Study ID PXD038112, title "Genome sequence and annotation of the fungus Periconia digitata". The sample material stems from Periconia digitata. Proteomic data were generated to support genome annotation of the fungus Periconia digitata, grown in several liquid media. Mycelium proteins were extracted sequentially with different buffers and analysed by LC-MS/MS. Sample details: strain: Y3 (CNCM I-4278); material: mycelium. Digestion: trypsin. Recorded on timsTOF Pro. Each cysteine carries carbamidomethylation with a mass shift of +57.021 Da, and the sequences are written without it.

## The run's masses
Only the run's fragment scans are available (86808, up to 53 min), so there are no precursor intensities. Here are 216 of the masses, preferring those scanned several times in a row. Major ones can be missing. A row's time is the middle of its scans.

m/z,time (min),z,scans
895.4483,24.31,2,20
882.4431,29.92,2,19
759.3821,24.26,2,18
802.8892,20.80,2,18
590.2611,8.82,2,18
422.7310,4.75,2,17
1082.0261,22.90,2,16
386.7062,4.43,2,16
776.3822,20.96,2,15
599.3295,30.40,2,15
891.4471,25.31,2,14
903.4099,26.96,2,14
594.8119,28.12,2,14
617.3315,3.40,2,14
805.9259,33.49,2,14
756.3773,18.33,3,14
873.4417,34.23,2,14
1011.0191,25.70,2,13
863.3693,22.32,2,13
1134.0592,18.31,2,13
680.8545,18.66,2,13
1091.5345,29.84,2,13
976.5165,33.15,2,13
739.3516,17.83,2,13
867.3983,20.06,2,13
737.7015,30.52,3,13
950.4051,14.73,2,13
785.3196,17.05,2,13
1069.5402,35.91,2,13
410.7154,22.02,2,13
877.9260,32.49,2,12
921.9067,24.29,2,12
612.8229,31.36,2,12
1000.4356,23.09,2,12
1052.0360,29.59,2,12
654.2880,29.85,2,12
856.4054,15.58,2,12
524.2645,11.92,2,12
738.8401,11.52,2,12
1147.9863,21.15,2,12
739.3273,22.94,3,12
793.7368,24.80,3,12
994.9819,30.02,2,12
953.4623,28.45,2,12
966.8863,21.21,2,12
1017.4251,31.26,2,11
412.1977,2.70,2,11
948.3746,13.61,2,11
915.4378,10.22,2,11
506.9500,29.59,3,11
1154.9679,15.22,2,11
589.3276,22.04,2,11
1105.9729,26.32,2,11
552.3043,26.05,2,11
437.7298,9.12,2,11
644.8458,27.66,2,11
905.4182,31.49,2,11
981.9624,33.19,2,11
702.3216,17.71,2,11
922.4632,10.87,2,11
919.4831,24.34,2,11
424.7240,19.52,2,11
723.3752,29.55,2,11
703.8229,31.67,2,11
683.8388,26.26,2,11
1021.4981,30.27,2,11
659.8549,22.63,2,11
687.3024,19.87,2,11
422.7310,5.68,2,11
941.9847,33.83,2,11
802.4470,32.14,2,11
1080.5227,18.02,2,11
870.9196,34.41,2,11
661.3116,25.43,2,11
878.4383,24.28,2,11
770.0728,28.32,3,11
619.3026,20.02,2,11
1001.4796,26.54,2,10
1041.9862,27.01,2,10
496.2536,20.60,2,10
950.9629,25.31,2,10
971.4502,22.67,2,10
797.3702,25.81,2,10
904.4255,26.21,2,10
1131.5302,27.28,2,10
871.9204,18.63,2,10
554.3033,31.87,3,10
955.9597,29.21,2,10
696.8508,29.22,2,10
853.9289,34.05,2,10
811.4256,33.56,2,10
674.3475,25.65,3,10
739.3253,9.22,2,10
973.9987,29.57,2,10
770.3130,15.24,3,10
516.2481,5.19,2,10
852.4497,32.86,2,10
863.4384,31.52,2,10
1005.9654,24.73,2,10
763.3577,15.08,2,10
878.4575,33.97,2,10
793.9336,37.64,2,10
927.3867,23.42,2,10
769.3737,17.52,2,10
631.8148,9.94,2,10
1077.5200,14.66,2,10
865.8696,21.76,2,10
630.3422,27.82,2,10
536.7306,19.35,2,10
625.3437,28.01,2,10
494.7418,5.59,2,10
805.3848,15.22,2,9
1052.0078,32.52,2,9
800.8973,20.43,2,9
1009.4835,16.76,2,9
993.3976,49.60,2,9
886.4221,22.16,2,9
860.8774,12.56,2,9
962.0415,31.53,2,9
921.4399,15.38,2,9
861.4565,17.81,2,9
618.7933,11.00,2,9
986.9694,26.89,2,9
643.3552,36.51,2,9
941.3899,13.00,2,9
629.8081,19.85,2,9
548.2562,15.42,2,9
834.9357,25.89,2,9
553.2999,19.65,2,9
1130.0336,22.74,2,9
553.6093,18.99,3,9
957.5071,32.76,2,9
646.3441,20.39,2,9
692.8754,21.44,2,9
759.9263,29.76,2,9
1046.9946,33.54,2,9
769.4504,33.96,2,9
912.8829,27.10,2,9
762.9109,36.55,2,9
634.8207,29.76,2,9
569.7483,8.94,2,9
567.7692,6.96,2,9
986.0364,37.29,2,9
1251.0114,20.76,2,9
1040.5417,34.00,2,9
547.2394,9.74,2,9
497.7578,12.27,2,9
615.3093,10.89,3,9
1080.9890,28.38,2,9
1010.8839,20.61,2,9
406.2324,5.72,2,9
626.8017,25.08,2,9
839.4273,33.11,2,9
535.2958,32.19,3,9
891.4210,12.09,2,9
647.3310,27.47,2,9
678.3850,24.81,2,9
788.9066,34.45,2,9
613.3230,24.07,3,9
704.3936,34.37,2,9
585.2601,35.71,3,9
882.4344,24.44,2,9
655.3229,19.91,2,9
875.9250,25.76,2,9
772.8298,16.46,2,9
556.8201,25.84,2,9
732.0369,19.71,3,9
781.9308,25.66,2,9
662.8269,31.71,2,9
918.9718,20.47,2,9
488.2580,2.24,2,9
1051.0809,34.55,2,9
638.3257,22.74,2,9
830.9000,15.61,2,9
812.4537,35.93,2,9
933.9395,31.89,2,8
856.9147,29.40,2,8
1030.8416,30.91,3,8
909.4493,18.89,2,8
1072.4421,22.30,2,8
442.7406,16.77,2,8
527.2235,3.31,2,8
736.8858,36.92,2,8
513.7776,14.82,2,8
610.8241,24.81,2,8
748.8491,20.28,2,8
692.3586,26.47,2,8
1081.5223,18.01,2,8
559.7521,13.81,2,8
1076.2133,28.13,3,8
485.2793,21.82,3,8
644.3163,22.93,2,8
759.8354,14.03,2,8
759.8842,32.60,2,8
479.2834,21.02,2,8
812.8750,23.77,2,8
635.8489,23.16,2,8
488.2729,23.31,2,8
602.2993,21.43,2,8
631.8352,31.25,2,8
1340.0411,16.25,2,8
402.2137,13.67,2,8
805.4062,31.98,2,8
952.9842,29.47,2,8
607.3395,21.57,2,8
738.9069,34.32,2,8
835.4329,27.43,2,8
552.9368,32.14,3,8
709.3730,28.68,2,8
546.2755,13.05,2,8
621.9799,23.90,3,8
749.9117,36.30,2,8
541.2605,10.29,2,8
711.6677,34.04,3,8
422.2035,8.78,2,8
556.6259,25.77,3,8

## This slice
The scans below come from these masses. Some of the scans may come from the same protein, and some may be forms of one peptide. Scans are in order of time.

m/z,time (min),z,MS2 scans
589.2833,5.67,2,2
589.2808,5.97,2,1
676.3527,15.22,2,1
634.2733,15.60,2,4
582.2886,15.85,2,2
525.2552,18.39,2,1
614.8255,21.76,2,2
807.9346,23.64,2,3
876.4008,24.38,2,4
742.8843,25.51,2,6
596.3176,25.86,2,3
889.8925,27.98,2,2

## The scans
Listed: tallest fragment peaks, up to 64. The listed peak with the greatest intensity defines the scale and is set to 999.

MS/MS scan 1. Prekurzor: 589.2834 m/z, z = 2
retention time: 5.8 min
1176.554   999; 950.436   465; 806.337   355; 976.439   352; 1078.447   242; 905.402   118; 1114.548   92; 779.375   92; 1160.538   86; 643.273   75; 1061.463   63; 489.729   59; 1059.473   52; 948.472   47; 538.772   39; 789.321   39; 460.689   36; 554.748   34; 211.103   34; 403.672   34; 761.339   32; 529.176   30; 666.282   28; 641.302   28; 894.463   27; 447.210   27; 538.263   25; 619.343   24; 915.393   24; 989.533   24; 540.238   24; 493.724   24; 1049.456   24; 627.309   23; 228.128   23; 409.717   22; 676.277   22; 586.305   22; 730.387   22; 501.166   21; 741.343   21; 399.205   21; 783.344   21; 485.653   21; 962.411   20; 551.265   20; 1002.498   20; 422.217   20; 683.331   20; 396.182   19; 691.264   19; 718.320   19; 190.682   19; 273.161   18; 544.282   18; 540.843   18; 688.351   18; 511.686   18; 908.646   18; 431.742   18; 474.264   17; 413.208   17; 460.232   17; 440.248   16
Assignment: VQGNLDESTSK
Probability: 0.99
Ion assignments: y9 = 950.44 | y7 = 779.38 | y10-NH3 = 1061.46 | b2-NH3 = 211.10 | y6 = 666.28 | y8++ = 447.21 | b6 = 627.31 | b4 = 399.21 | y5 = 551.27 | y4 = 422.22

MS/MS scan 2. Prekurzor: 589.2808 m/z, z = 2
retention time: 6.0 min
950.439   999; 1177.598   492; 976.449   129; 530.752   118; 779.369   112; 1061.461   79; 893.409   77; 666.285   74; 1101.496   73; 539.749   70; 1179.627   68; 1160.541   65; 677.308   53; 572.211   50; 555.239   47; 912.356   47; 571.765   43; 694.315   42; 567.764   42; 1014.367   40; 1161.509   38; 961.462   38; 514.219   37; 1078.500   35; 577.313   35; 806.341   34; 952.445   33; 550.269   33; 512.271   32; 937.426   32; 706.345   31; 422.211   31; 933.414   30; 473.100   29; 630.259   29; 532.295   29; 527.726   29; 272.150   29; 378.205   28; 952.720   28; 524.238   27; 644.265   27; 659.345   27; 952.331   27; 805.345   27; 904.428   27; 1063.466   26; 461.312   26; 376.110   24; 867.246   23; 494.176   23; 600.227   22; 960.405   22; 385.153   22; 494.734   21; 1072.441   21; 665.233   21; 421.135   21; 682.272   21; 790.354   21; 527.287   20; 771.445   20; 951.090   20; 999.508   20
Same precursor as scan 1 and at about the same time. Recurring here: that scan's y6, y7 and y9.
Assignment: VQGNLDESTSK
Probability: 0.99
Ion assignments: y9 = 950.44 | y10-H2O++ = 530.75 | y7 = 779.37 | y10-NH3 = 1061.46 | y8 = 893.41 | y6 = 666.29 | y10++ = 539.75 | y10 = 1078.50 | b5 = 512.27 | y9-NH3 = 933.41

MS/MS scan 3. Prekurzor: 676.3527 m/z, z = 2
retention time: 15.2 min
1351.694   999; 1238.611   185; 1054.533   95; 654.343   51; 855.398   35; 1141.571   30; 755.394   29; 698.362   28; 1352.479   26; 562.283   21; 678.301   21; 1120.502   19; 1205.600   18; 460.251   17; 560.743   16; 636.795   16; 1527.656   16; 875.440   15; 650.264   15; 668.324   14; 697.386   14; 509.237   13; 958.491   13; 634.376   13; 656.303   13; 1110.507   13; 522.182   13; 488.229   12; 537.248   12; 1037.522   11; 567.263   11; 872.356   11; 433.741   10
Assignment: IPSPTTTPPPTDK
Probability: 0.99
Ion assignments: y12 = 1238.61 | y10 = 1054.53 | y6 = 654.34 | y11 = 1141.57 | y7 = 755.39 | b7 = 698.36 | y11-H2O++ = 562.28 | b12 = 1205.60 | y10-NH3 = 1037.52

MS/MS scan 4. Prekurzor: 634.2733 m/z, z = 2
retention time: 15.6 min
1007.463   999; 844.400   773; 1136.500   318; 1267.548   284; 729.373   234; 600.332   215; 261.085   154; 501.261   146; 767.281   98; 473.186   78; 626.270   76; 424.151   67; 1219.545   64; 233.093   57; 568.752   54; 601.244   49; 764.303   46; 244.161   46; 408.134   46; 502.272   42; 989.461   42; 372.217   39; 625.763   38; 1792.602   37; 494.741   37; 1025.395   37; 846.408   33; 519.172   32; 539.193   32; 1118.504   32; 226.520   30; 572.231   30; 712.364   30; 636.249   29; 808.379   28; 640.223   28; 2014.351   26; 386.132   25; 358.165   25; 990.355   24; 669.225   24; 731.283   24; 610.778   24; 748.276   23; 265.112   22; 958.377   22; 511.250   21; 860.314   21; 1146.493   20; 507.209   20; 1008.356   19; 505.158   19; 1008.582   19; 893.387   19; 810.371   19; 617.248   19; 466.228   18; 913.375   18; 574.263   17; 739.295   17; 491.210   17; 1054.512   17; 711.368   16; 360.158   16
Assignment: MEYDEVEQPK
Probability: 0.99
Ion assignments: y8 = 1007.46 | y7 = 844.40 | y9 = 1136.50 | y6 = 729.37 | y5 = 600.33 | b2 = 261.09 | y4 = 501.26 | b6 = 767.28 | internal DEVE = 473.19 | b3 = 424.15 | a2 = 233.09 | y9++ = 568.75 | y2 = 244.16 | internal EYD = 408.13 | y8-H2O = 989.46 | y3 = 372.22 | prec-NH3++ = 625.76 | y9-H2O = 1118.50 | a6 = 739.30 | y6-H2O = 711.37

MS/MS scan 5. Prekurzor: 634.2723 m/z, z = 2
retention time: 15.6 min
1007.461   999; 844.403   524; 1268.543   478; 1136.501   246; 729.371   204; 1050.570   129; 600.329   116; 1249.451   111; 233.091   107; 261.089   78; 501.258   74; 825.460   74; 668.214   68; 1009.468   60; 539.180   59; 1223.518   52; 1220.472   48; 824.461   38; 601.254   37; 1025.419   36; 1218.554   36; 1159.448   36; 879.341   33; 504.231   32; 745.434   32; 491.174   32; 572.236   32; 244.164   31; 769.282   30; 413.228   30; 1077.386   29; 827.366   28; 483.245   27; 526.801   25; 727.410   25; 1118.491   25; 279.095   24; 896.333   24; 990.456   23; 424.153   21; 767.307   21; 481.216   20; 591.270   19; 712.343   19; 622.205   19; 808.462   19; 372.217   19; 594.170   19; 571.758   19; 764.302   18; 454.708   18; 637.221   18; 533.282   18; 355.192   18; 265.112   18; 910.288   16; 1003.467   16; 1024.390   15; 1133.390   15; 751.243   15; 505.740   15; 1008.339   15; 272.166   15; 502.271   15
The same precursor as scan 4 and at about the same time. The peaks in common include scan 4's y2, y3, y4, y5, y6, y7, y8 and y9.
Assignment: MEYDEVEQPK
Probability: 0.99
Ion assignments: y8 = 1007.46 | y7 = 844.40 | y9 = 1136.50 | y6 = 729.37 | y5 = 600.33 | a2 = 233.09 | b2 = 261.09 | y4 = 501.26 | b5 = 668.21 | b4 = 539.18 | y8++ = 504.23 | y2 = 244.16 | y7-NH3 = 827.37 | y4-H2O = 483.25 | y9-H2O = 1118.49 | internal YD = 279.10 | b7 = 896.33 | y8-NH3 = 990.46 | b3 = 424.15 | y6-NH3 = 712.34 | y3 = 372.22 | y3-NH3 = 355.19 | b8 = 1024.39

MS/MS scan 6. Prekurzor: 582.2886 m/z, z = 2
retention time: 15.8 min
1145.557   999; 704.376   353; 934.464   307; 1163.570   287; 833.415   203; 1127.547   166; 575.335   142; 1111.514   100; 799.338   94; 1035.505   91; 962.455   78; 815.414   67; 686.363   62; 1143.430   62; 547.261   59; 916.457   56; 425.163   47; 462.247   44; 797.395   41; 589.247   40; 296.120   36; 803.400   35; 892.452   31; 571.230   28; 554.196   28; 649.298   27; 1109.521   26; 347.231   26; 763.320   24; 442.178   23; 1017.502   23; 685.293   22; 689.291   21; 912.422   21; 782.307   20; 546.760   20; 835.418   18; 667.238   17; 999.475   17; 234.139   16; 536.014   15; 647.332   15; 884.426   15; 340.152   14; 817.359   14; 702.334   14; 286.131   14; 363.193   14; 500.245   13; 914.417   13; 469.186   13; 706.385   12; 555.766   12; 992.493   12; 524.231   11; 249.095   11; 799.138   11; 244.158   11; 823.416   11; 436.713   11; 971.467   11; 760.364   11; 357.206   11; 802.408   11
Assignment: QTTEELDLSK
Probability: 0.99
Ion assignments: y6 = 704.38 | y8 = 934.46 | prec = 1163.57 | y7 = 833.42 | y5 = 575.34 | b7-H2O = 799.34 | y9 = 1035.51 | y7-H2O = 815.41 | y6-H2O = 686.36 | y8-H2O = 916.46 | y4 = 462.25 | b5 = 589.25 | b5-H2O = 571.23 | y3 = 347.23 | y9-H2O = 1017.50 | b6-NH3 = 685.29 | b8-H2O = 912.42 | b9-H2O = 999.48 | y2 = 234.14 | b7 = 817.36 | b6 = 702.33

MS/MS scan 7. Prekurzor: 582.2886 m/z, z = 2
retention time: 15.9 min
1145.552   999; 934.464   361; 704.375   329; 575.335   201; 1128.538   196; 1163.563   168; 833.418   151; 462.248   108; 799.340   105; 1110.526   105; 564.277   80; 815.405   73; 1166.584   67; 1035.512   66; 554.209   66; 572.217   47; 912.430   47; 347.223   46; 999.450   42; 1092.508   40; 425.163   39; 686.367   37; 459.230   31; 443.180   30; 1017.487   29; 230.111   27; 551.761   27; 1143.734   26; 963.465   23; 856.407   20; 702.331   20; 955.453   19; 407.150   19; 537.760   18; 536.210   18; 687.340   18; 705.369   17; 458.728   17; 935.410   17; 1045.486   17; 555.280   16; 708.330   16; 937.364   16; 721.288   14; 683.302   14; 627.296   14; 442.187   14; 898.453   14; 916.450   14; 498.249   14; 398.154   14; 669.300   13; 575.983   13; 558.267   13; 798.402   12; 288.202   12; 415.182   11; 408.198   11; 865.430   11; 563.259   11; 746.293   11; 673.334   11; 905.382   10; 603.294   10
Same precursor as scan 6 and at about the same time. Shared peaks include that scan's b6, y3, y4, y5, y6, y7, y8 and y9.
Assignment: QTTEELDLSK
Probability: 0.99
Ion assignments: y8 = 934.46 | y6 = 704.38 | y5 = 575.34 | prec = 1163.56 | y7 = 833.42 | y4 = 462.25 | b7-H2O = 799.34 | y7-H2O = 815.41 | y9 = 1035.51 | b5-NH3 = 572.22 | b8-H2O = 912.43 | y3 = 347.22 | b9-H2O = 999.45 | y6-H2O = 686.37 | b2 = 230.11 | b6 = 702.33 | y8-H2O++ = 458.73 | b4-H2O = 442.19 | y8-H2O = 916.45

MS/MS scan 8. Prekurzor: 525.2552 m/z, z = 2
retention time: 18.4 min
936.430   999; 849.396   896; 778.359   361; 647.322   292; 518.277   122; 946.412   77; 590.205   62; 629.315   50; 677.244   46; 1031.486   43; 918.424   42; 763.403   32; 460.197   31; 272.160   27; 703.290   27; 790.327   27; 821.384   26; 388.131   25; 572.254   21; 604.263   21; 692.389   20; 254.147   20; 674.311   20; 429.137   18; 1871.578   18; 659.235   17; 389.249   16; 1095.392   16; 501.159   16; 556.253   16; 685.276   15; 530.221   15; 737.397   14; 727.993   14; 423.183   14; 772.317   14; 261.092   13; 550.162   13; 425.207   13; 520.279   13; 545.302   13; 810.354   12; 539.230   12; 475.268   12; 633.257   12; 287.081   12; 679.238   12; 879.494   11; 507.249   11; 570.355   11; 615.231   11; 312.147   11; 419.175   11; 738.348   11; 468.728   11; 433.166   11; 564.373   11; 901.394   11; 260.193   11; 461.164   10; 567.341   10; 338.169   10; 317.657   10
Assignment: LSAMEEELK
Probability: 0.99
Ion assignments: y8 = 936.43 | y7 = 849.40 | y6 = 778.36 | y5 = 647.32 | y4 = 518.28 | y5-H2O = 629.32 | y8-H2O = 918.42 | b3 = 272.16 | b7 = 790.33 | internal EEE = 388.13 | b3-H2O = 254.15 | b7-H2O = 772.32 | y7++ = 425.21 | y8++ = 468.73 | y2 = 260.19

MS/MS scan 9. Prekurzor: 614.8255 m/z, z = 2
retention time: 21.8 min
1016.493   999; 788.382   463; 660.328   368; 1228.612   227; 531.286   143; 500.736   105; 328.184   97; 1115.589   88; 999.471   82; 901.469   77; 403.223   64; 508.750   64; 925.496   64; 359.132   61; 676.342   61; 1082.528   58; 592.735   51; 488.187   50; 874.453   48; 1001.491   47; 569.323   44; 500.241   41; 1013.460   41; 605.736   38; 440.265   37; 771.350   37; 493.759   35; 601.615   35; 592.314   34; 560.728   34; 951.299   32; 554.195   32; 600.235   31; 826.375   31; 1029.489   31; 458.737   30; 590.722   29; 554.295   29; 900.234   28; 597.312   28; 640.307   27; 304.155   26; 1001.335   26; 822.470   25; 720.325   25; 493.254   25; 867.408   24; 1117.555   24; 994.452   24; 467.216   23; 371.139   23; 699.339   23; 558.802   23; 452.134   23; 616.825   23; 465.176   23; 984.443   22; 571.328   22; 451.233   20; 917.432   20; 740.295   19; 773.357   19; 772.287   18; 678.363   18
Assignment: LVDLQEQVER
Probability: 0.99
Ion assignments: y8 = 1016.49 | y6 = 788.38 | y5 = 660.33 | y4 = 531.29 | b3 = 328.18 | y8-NH3 = 999.47 | y7 = 901.47 | y3 = 403.22 | y8++ = 508.75 | b8 = 925.50 | b5 = 569.32 | y8-NH3++ = 500.24 | y6-NH3 = 771.35 | y2 = 304.16 | y7++ = 451.23

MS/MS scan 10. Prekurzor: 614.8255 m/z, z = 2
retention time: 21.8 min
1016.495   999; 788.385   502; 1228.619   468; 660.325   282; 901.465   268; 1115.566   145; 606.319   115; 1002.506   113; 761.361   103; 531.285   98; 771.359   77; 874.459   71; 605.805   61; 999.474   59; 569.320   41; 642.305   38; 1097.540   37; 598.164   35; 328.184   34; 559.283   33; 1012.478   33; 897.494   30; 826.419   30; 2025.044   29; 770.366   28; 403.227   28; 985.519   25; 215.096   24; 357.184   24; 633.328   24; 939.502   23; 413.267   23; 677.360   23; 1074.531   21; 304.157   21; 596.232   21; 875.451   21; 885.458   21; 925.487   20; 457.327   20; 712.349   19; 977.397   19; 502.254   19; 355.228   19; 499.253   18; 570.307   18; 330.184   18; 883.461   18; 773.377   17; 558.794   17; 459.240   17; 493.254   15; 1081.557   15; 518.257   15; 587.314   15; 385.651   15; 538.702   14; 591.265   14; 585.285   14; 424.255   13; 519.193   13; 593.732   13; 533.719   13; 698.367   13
Same precursor as scan 9 and at about the same time. Shared peaks include that scan's b8, y2, y3, y4, y5, y6, y7 and y8.
Assignment: LVDLQEQVER
Probability: 0.99
Ion assignments: y8 = 1016.50 | y6 = 788.39 | y5 = 660.33 | y7 = 901.47 | y9 = 1115.57 | prec-NH3++ = 606.32 | y4 = 531.29 | y6-NH3 = 771.36 | y8-NH3 = 999.47 | b5 = 569.32 | y5-H2O = 642.31 | y9-H2O = 1097.54 | b3 = 328.18 | a8 = 897.49 | b7 = 826.42 | y6-H2O = 770.37 | y3 = 403.23 | y2 = 304.16 | b8 = 925.49 | y7-H2O = 883.46 | b6 = 698.37

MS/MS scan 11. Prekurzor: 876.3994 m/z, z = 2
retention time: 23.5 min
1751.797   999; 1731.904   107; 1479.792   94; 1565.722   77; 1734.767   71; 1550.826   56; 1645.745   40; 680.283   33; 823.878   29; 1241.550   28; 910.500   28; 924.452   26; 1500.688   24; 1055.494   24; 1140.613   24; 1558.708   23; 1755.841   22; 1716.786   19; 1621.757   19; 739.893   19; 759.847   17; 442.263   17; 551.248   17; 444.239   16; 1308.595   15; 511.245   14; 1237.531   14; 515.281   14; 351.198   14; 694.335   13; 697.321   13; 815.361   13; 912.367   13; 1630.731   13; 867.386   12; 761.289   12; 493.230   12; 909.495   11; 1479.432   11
Assignment: EGPINGEMTNGHAPLGAS
Probability: 0.90
Ion assignments: prec = 1751.80 | y16 = 1565.72 | b7-NH3 = 680.28 | b17++ = 823.88 | y13 = 1241.55 | y10 = 924.45 | b15-H2O = 1500.69 | y11 = 1055.49 | b16-NH3 = 1558.71 | b15++ = 759.85 | b6-NH3 = 551.25 | y5 = 444.24 | b5 = 511.25 | b12 = 1237.53 | y6 = 515.28 | b7 = 697.32 | b17-NH3++ = 815.36 | b9-NH3 = 912.37 | prec-H2O++ = 867.39 | b5-H2O = 493.23

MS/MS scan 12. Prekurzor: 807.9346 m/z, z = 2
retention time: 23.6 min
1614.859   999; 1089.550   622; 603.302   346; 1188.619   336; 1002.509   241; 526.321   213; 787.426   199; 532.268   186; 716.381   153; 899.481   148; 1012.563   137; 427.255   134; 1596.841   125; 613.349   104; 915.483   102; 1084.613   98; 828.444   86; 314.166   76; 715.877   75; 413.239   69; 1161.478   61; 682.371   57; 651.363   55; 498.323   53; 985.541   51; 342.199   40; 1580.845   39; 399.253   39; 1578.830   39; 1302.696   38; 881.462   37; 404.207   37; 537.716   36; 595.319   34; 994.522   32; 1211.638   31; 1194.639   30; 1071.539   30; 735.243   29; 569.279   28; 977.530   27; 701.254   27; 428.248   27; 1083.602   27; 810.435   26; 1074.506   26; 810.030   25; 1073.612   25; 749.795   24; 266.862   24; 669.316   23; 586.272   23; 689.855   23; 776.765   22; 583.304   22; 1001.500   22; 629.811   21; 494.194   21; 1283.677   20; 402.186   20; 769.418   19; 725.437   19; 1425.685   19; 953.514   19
Assignment: LAEIVSSQAIAQQEK
Probability: 0.99
Ion assignments: prec = 1614.86 | y10 = 1089.55 | y5 = 603.30 | y11 = 1188.62 | y9 = 1002.51 | b5 = 526.32 | y7 = 787.43 | y4 = 532.27 | y6 = 716.38 | b9 = 899.48 | b10 = 1012.56 | b4 = 427.26 | b6 = 613.35 | y8 = 915.48 | b8 = 828.44 | b3 = 314.17 | y13++ = 715.88 | internal AEIV = 413.24 | b7-H2O = 682.37 | y12++ = 651.36 | a5 = 498.32 | internal EIV = 342.20 | b9-H2O = 881.46 | y3 = 404.21 | b12-NH3 = 1194.64 | y10-H2O = 1071.54 | b11 = 1083.60 | b8-H2O = 810.44 | y5-NH3 = 586.27 | y12-H2O = 1283.68 | y7-H2O = 769.42

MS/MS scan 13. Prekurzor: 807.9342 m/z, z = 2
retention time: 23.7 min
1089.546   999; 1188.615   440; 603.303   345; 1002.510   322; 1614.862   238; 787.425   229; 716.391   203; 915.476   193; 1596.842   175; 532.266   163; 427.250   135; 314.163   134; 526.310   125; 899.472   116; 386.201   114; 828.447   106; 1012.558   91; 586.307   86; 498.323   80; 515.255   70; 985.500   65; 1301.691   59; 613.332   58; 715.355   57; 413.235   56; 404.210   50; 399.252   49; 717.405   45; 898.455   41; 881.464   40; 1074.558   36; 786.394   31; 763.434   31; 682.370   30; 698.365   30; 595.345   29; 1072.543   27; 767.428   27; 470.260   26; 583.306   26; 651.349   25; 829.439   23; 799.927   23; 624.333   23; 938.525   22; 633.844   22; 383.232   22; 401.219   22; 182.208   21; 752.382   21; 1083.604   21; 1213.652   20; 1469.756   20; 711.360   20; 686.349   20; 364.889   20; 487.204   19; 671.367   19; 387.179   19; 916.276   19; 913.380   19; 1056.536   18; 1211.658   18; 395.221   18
Same precursor as scan 12 and at about the same time. Shared peaks include that scan's y5, y6, y7, y8, y9, y10, y11 and y12++.
Assignment: LAEIVSSQAIAQQEK
Probability: 0.99
Ion assignments: y10 = 1089.55 | y11 = 1188.62 | y5 = 603.30 | y9 = 1002.51 | prec = 1614.86 | y7 = 787.43 | y6 = 716.39 | y8 = 915.48 | y4 = 532.27 | b4 = 427.25 | b3 = 314.16 | b5 = 526.31 | b9 = 899.47 | y3-H2O = 386.20 | b8 = 828.45 | b10 = 1012.56 | a5 = 498.32 | y9-NH3 = 985.50 | y12 = 1301.69 | internal AEIV = 413.24 | y3 = 404.21 | y8-NH3 = 898.46 | b9-H2O = 881.46 | b7-H2O = 682.37 | y6-H2O = 698.37 | b6-H2O = 595.35 | y12++ = 651.35 | b11 = 1083.60 | y3-NH3 = 387.18 | b12 = 1211.66

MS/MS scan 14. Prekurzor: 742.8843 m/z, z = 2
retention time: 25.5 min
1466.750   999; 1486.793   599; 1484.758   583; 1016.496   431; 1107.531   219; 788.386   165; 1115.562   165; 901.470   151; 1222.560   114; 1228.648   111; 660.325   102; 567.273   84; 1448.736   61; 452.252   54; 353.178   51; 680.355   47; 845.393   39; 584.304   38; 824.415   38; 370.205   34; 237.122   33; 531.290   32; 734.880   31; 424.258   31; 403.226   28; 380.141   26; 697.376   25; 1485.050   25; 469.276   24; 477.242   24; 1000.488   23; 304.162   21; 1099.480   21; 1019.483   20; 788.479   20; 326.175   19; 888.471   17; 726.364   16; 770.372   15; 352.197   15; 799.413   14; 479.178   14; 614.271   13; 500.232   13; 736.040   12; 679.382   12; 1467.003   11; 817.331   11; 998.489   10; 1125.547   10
Compared with scan 9, the neutral mass is about 256.12 Da heavier. Shared peaks include that scan's y2, y3, y4, y5, y6, y7 and y8. Moved by the same mass: that scan's b3 to 584.30 (b5 here).
Assignment: QQLVDLQEQVER
Probability: 0.99
Ion assignments: prec = 1484.76 | y8 = 1016.50 | y6 = 788.39 | y9 = 1115.56 | y7 = 901.47 | y10 = 1228.65 | y5 = 660.33 | b5-NH3 = 567.27 | b4-NH3 = 452.25 | b3-NH3 = 353.18 | b6-NH3 = 680.36 | b5 = 584.30 | b3 = 370.21 | y4 = 531.29 | y3 = 403.23 | b6 = 697.38 | b4 = 469.28 | y2 = 304.16 | y6-H2O = 770.37 | b3-H2O = 352.20 | y8-NH3++ = 500.23 | b6-H2O = 679.38 | y8-H2O = 998.49

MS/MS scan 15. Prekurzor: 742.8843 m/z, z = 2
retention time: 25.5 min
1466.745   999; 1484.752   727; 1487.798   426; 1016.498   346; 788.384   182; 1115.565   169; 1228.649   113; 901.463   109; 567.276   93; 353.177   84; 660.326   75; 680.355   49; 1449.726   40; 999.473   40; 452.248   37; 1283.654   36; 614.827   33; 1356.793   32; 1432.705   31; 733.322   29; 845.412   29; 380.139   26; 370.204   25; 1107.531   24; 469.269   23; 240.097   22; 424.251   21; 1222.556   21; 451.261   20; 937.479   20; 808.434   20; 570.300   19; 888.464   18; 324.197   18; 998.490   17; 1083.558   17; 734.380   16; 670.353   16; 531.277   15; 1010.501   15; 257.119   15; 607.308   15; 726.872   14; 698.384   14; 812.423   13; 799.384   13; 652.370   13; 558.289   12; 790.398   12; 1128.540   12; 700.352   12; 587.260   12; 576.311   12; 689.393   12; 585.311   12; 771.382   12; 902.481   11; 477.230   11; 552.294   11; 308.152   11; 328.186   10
Same precursor as scan 14 and at about the same time. Shared peaks include scan 14's b4, y4, y5, y6, y7, y8, y9 and y10.
Assignment: QQLVDLQEQVER
Probability: 0.99
Ion assignments: prec = 1484.75 | y8 = 1016.50 | y6 = 788.38 | y9 = 1115.57 | y10 = 1228.65 | y7 = 901.46 | b5-NH3 = 567.28 | b3-NH3 = 353.18 | y5 = 660.33 | b6-NH3 = 680.36 | y8-NH3 = 999.47 | b4-NH3 = 452.25 | y10++ = 614.83 | b3 = 370.20 | b4 = 469.27 | b2-NH3 = 240.10 | b4-H2O = 451.26 | y8-H2O = 998.49 | prec-NH3++ = 734.38 | y11-NH3++ = 670.35 | y4 = 531.28 | b2 = 257.12 | y9++ = 558.29 | internal LVD = 328.19

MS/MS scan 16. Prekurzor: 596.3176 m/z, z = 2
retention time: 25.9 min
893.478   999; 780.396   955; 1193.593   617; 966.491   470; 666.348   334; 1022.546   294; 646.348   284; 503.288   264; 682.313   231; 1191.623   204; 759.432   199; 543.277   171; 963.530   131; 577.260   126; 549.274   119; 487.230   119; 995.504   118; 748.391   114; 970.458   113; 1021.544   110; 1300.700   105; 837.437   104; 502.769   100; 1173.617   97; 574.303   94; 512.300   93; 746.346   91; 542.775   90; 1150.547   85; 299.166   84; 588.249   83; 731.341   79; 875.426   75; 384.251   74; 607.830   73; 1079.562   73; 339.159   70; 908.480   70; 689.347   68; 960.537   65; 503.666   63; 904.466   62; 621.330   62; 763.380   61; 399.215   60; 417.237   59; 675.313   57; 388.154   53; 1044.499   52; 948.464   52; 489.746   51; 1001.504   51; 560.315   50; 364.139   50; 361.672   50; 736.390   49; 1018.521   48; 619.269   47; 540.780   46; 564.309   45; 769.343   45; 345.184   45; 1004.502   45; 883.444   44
Assignment: GLQINYNITR
Probability: 0.99
Ion assignments: y7 = 893.48 | y6 = 780.40 | y5 = 666.35 | y4 = 503.29 | y8 = 1021.54 | y8-NH3++ = 502.77 | b3 = 299.17 | b6 = 689.35 | y6-NH3 = 763.38 | y8-NH3 = 1004.50

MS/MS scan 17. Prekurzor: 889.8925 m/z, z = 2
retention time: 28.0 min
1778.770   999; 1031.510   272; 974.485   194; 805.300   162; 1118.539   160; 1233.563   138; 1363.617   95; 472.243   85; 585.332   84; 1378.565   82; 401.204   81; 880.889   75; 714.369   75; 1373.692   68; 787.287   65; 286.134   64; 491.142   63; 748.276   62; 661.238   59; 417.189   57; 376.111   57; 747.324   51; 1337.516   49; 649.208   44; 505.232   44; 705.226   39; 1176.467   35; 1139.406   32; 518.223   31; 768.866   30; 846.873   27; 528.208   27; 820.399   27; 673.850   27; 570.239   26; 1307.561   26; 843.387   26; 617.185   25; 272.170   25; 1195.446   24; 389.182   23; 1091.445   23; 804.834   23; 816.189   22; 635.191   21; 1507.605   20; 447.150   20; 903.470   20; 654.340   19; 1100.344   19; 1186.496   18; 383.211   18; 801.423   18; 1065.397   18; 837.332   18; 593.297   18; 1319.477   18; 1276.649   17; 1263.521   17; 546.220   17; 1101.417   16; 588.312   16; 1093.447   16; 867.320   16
Assignment: AVDMEDSGPYEIAEPR
Probability: 0.99
Ion assignments: prec = 1778.77 | y9 = 1031.51 | y8 = 974.49 | b8 = 805.30 | y10 = 1118.54 | y11 = 1233.56 | y4 = 472.24 | y5 = 585.33 | b13 = 1378.57 | y3 = 401.20 | prec-H2O++ = 880.89 | y6 = 714.37 | b8-H2O = 787.29 | b3 = 286.13 | internal DMED = 491.14 | b7 = 748.28 | b6 = 661.24 | internal DME = 376.11 | y13++ = 747.32 | b11-H2O = 1176.47 | a5 = 518.22 | b5-H2O = 528.21 | b12 = 1307.56 | y2 = 272.17 | y14++ = 804.83 | b14 = 1507.61 | b10 = 1065.40 | b5 = 546.22

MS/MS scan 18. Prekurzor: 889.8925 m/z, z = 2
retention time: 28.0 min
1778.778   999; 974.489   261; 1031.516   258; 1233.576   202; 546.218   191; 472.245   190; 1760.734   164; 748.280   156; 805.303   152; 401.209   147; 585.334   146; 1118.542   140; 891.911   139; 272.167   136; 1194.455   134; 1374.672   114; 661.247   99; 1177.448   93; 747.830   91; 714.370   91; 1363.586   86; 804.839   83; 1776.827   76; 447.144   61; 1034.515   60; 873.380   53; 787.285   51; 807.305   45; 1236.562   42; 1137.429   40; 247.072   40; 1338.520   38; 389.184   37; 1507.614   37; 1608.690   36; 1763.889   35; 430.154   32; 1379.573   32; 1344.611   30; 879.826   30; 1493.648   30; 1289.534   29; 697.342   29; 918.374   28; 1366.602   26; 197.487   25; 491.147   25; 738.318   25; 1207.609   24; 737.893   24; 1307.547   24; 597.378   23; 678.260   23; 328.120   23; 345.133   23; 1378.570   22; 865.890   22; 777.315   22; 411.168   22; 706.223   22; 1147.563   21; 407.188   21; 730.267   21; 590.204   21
Same precursor as scan 17 and at about the same time. Shared peaks include scan 17's y4, y5, y6, y8, y9, y10, y11 and y14++.
Assignment: AVDMEDSGPYEIAEPR
Probability: 0.99
Ion assignments: prec = 1778.78 | y8 = 974.49 | y9 = 1031.52 | y11 = 1233.58 | b5 = 546.22 | y4 = 472.25 | b7 = 748.28 | b8 = 805.30 | y3 = 401.21 | y5 = 585.33 | y10 = 1118.54 | y2 = 272.17 | b11 = 1194.46 | b6 = 661.25 | y6 = 714.37 | y14++ = 804.84 | b8-H2O = 787.29 | internal DM = 247.07 | b14 = 1507.61 | y14 = 1608.69 | b13 iso1 = 1379.57 | y12-H2O = 1344.61 | y13 = 1493.65 | b12-H2O = 1289.53 | y6-NH3 = 697.34 | y13-H2O++ = 738.32 | b12 = 1307.55 | b13 = 1378.57 | b7-H2O = 730.27

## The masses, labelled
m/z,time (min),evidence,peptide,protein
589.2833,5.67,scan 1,VQGNLDESTSK,Myosin-2 (A0A9W4XIM7)
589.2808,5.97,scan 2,VQGNLDESTSK,Myosin-2 (A0A9W4XIM7)
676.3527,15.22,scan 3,IPSPTTTPPPTDK,Myosin-2 (A0A9W4XIM7)
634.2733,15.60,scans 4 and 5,MEYDEVEQPK,Myosin-2 (A0A9W4XIM7)
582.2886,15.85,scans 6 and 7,QTTEELDLSK,Myosin-2 (A0A9W4XIM7)
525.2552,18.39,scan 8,LSAMEEELK,Myosin-2 (A0A9W4XIM7)
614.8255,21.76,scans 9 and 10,LVDLQEQVER,Myosin-2 (A0A9W4XIM7)
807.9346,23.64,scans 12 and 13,LAEIVSSQAIAQQEK,Myosin-2 (A0A9W4XIM7)
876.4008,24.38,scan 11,EGPINGEMTNGHAPLGAS,Myosin-2 (A0A9W4XIM7)
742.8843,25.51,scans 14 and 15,QQLVDLQEQVER,Myosin-2 (A0A9W4XIM7)
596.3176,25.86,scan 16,GLQINYNITR,Myosin-2 (A0A9W4XIM7)
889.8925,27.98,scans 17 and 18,AVDMEDSGPYEIAEPR,Myosin-2 (A0A9W4XIM7)

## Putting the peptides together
- Scans 1, 2, 3, 4, 5, 6, 7, 8, 9, 10, 11, 12, 13, 14, 15, 16, 17 and 18: 11 peptides of Myosin-2 (PDIGIT_LOCUS6387, A0A9W4XIM7). These scans cover residues 1000-1008, 1010-1020, 1037-1046, 1061-1072, 1076-1093, 1181-1193, 1401-1410, 1501-1516 and 1537-1561 of its 1578 residues.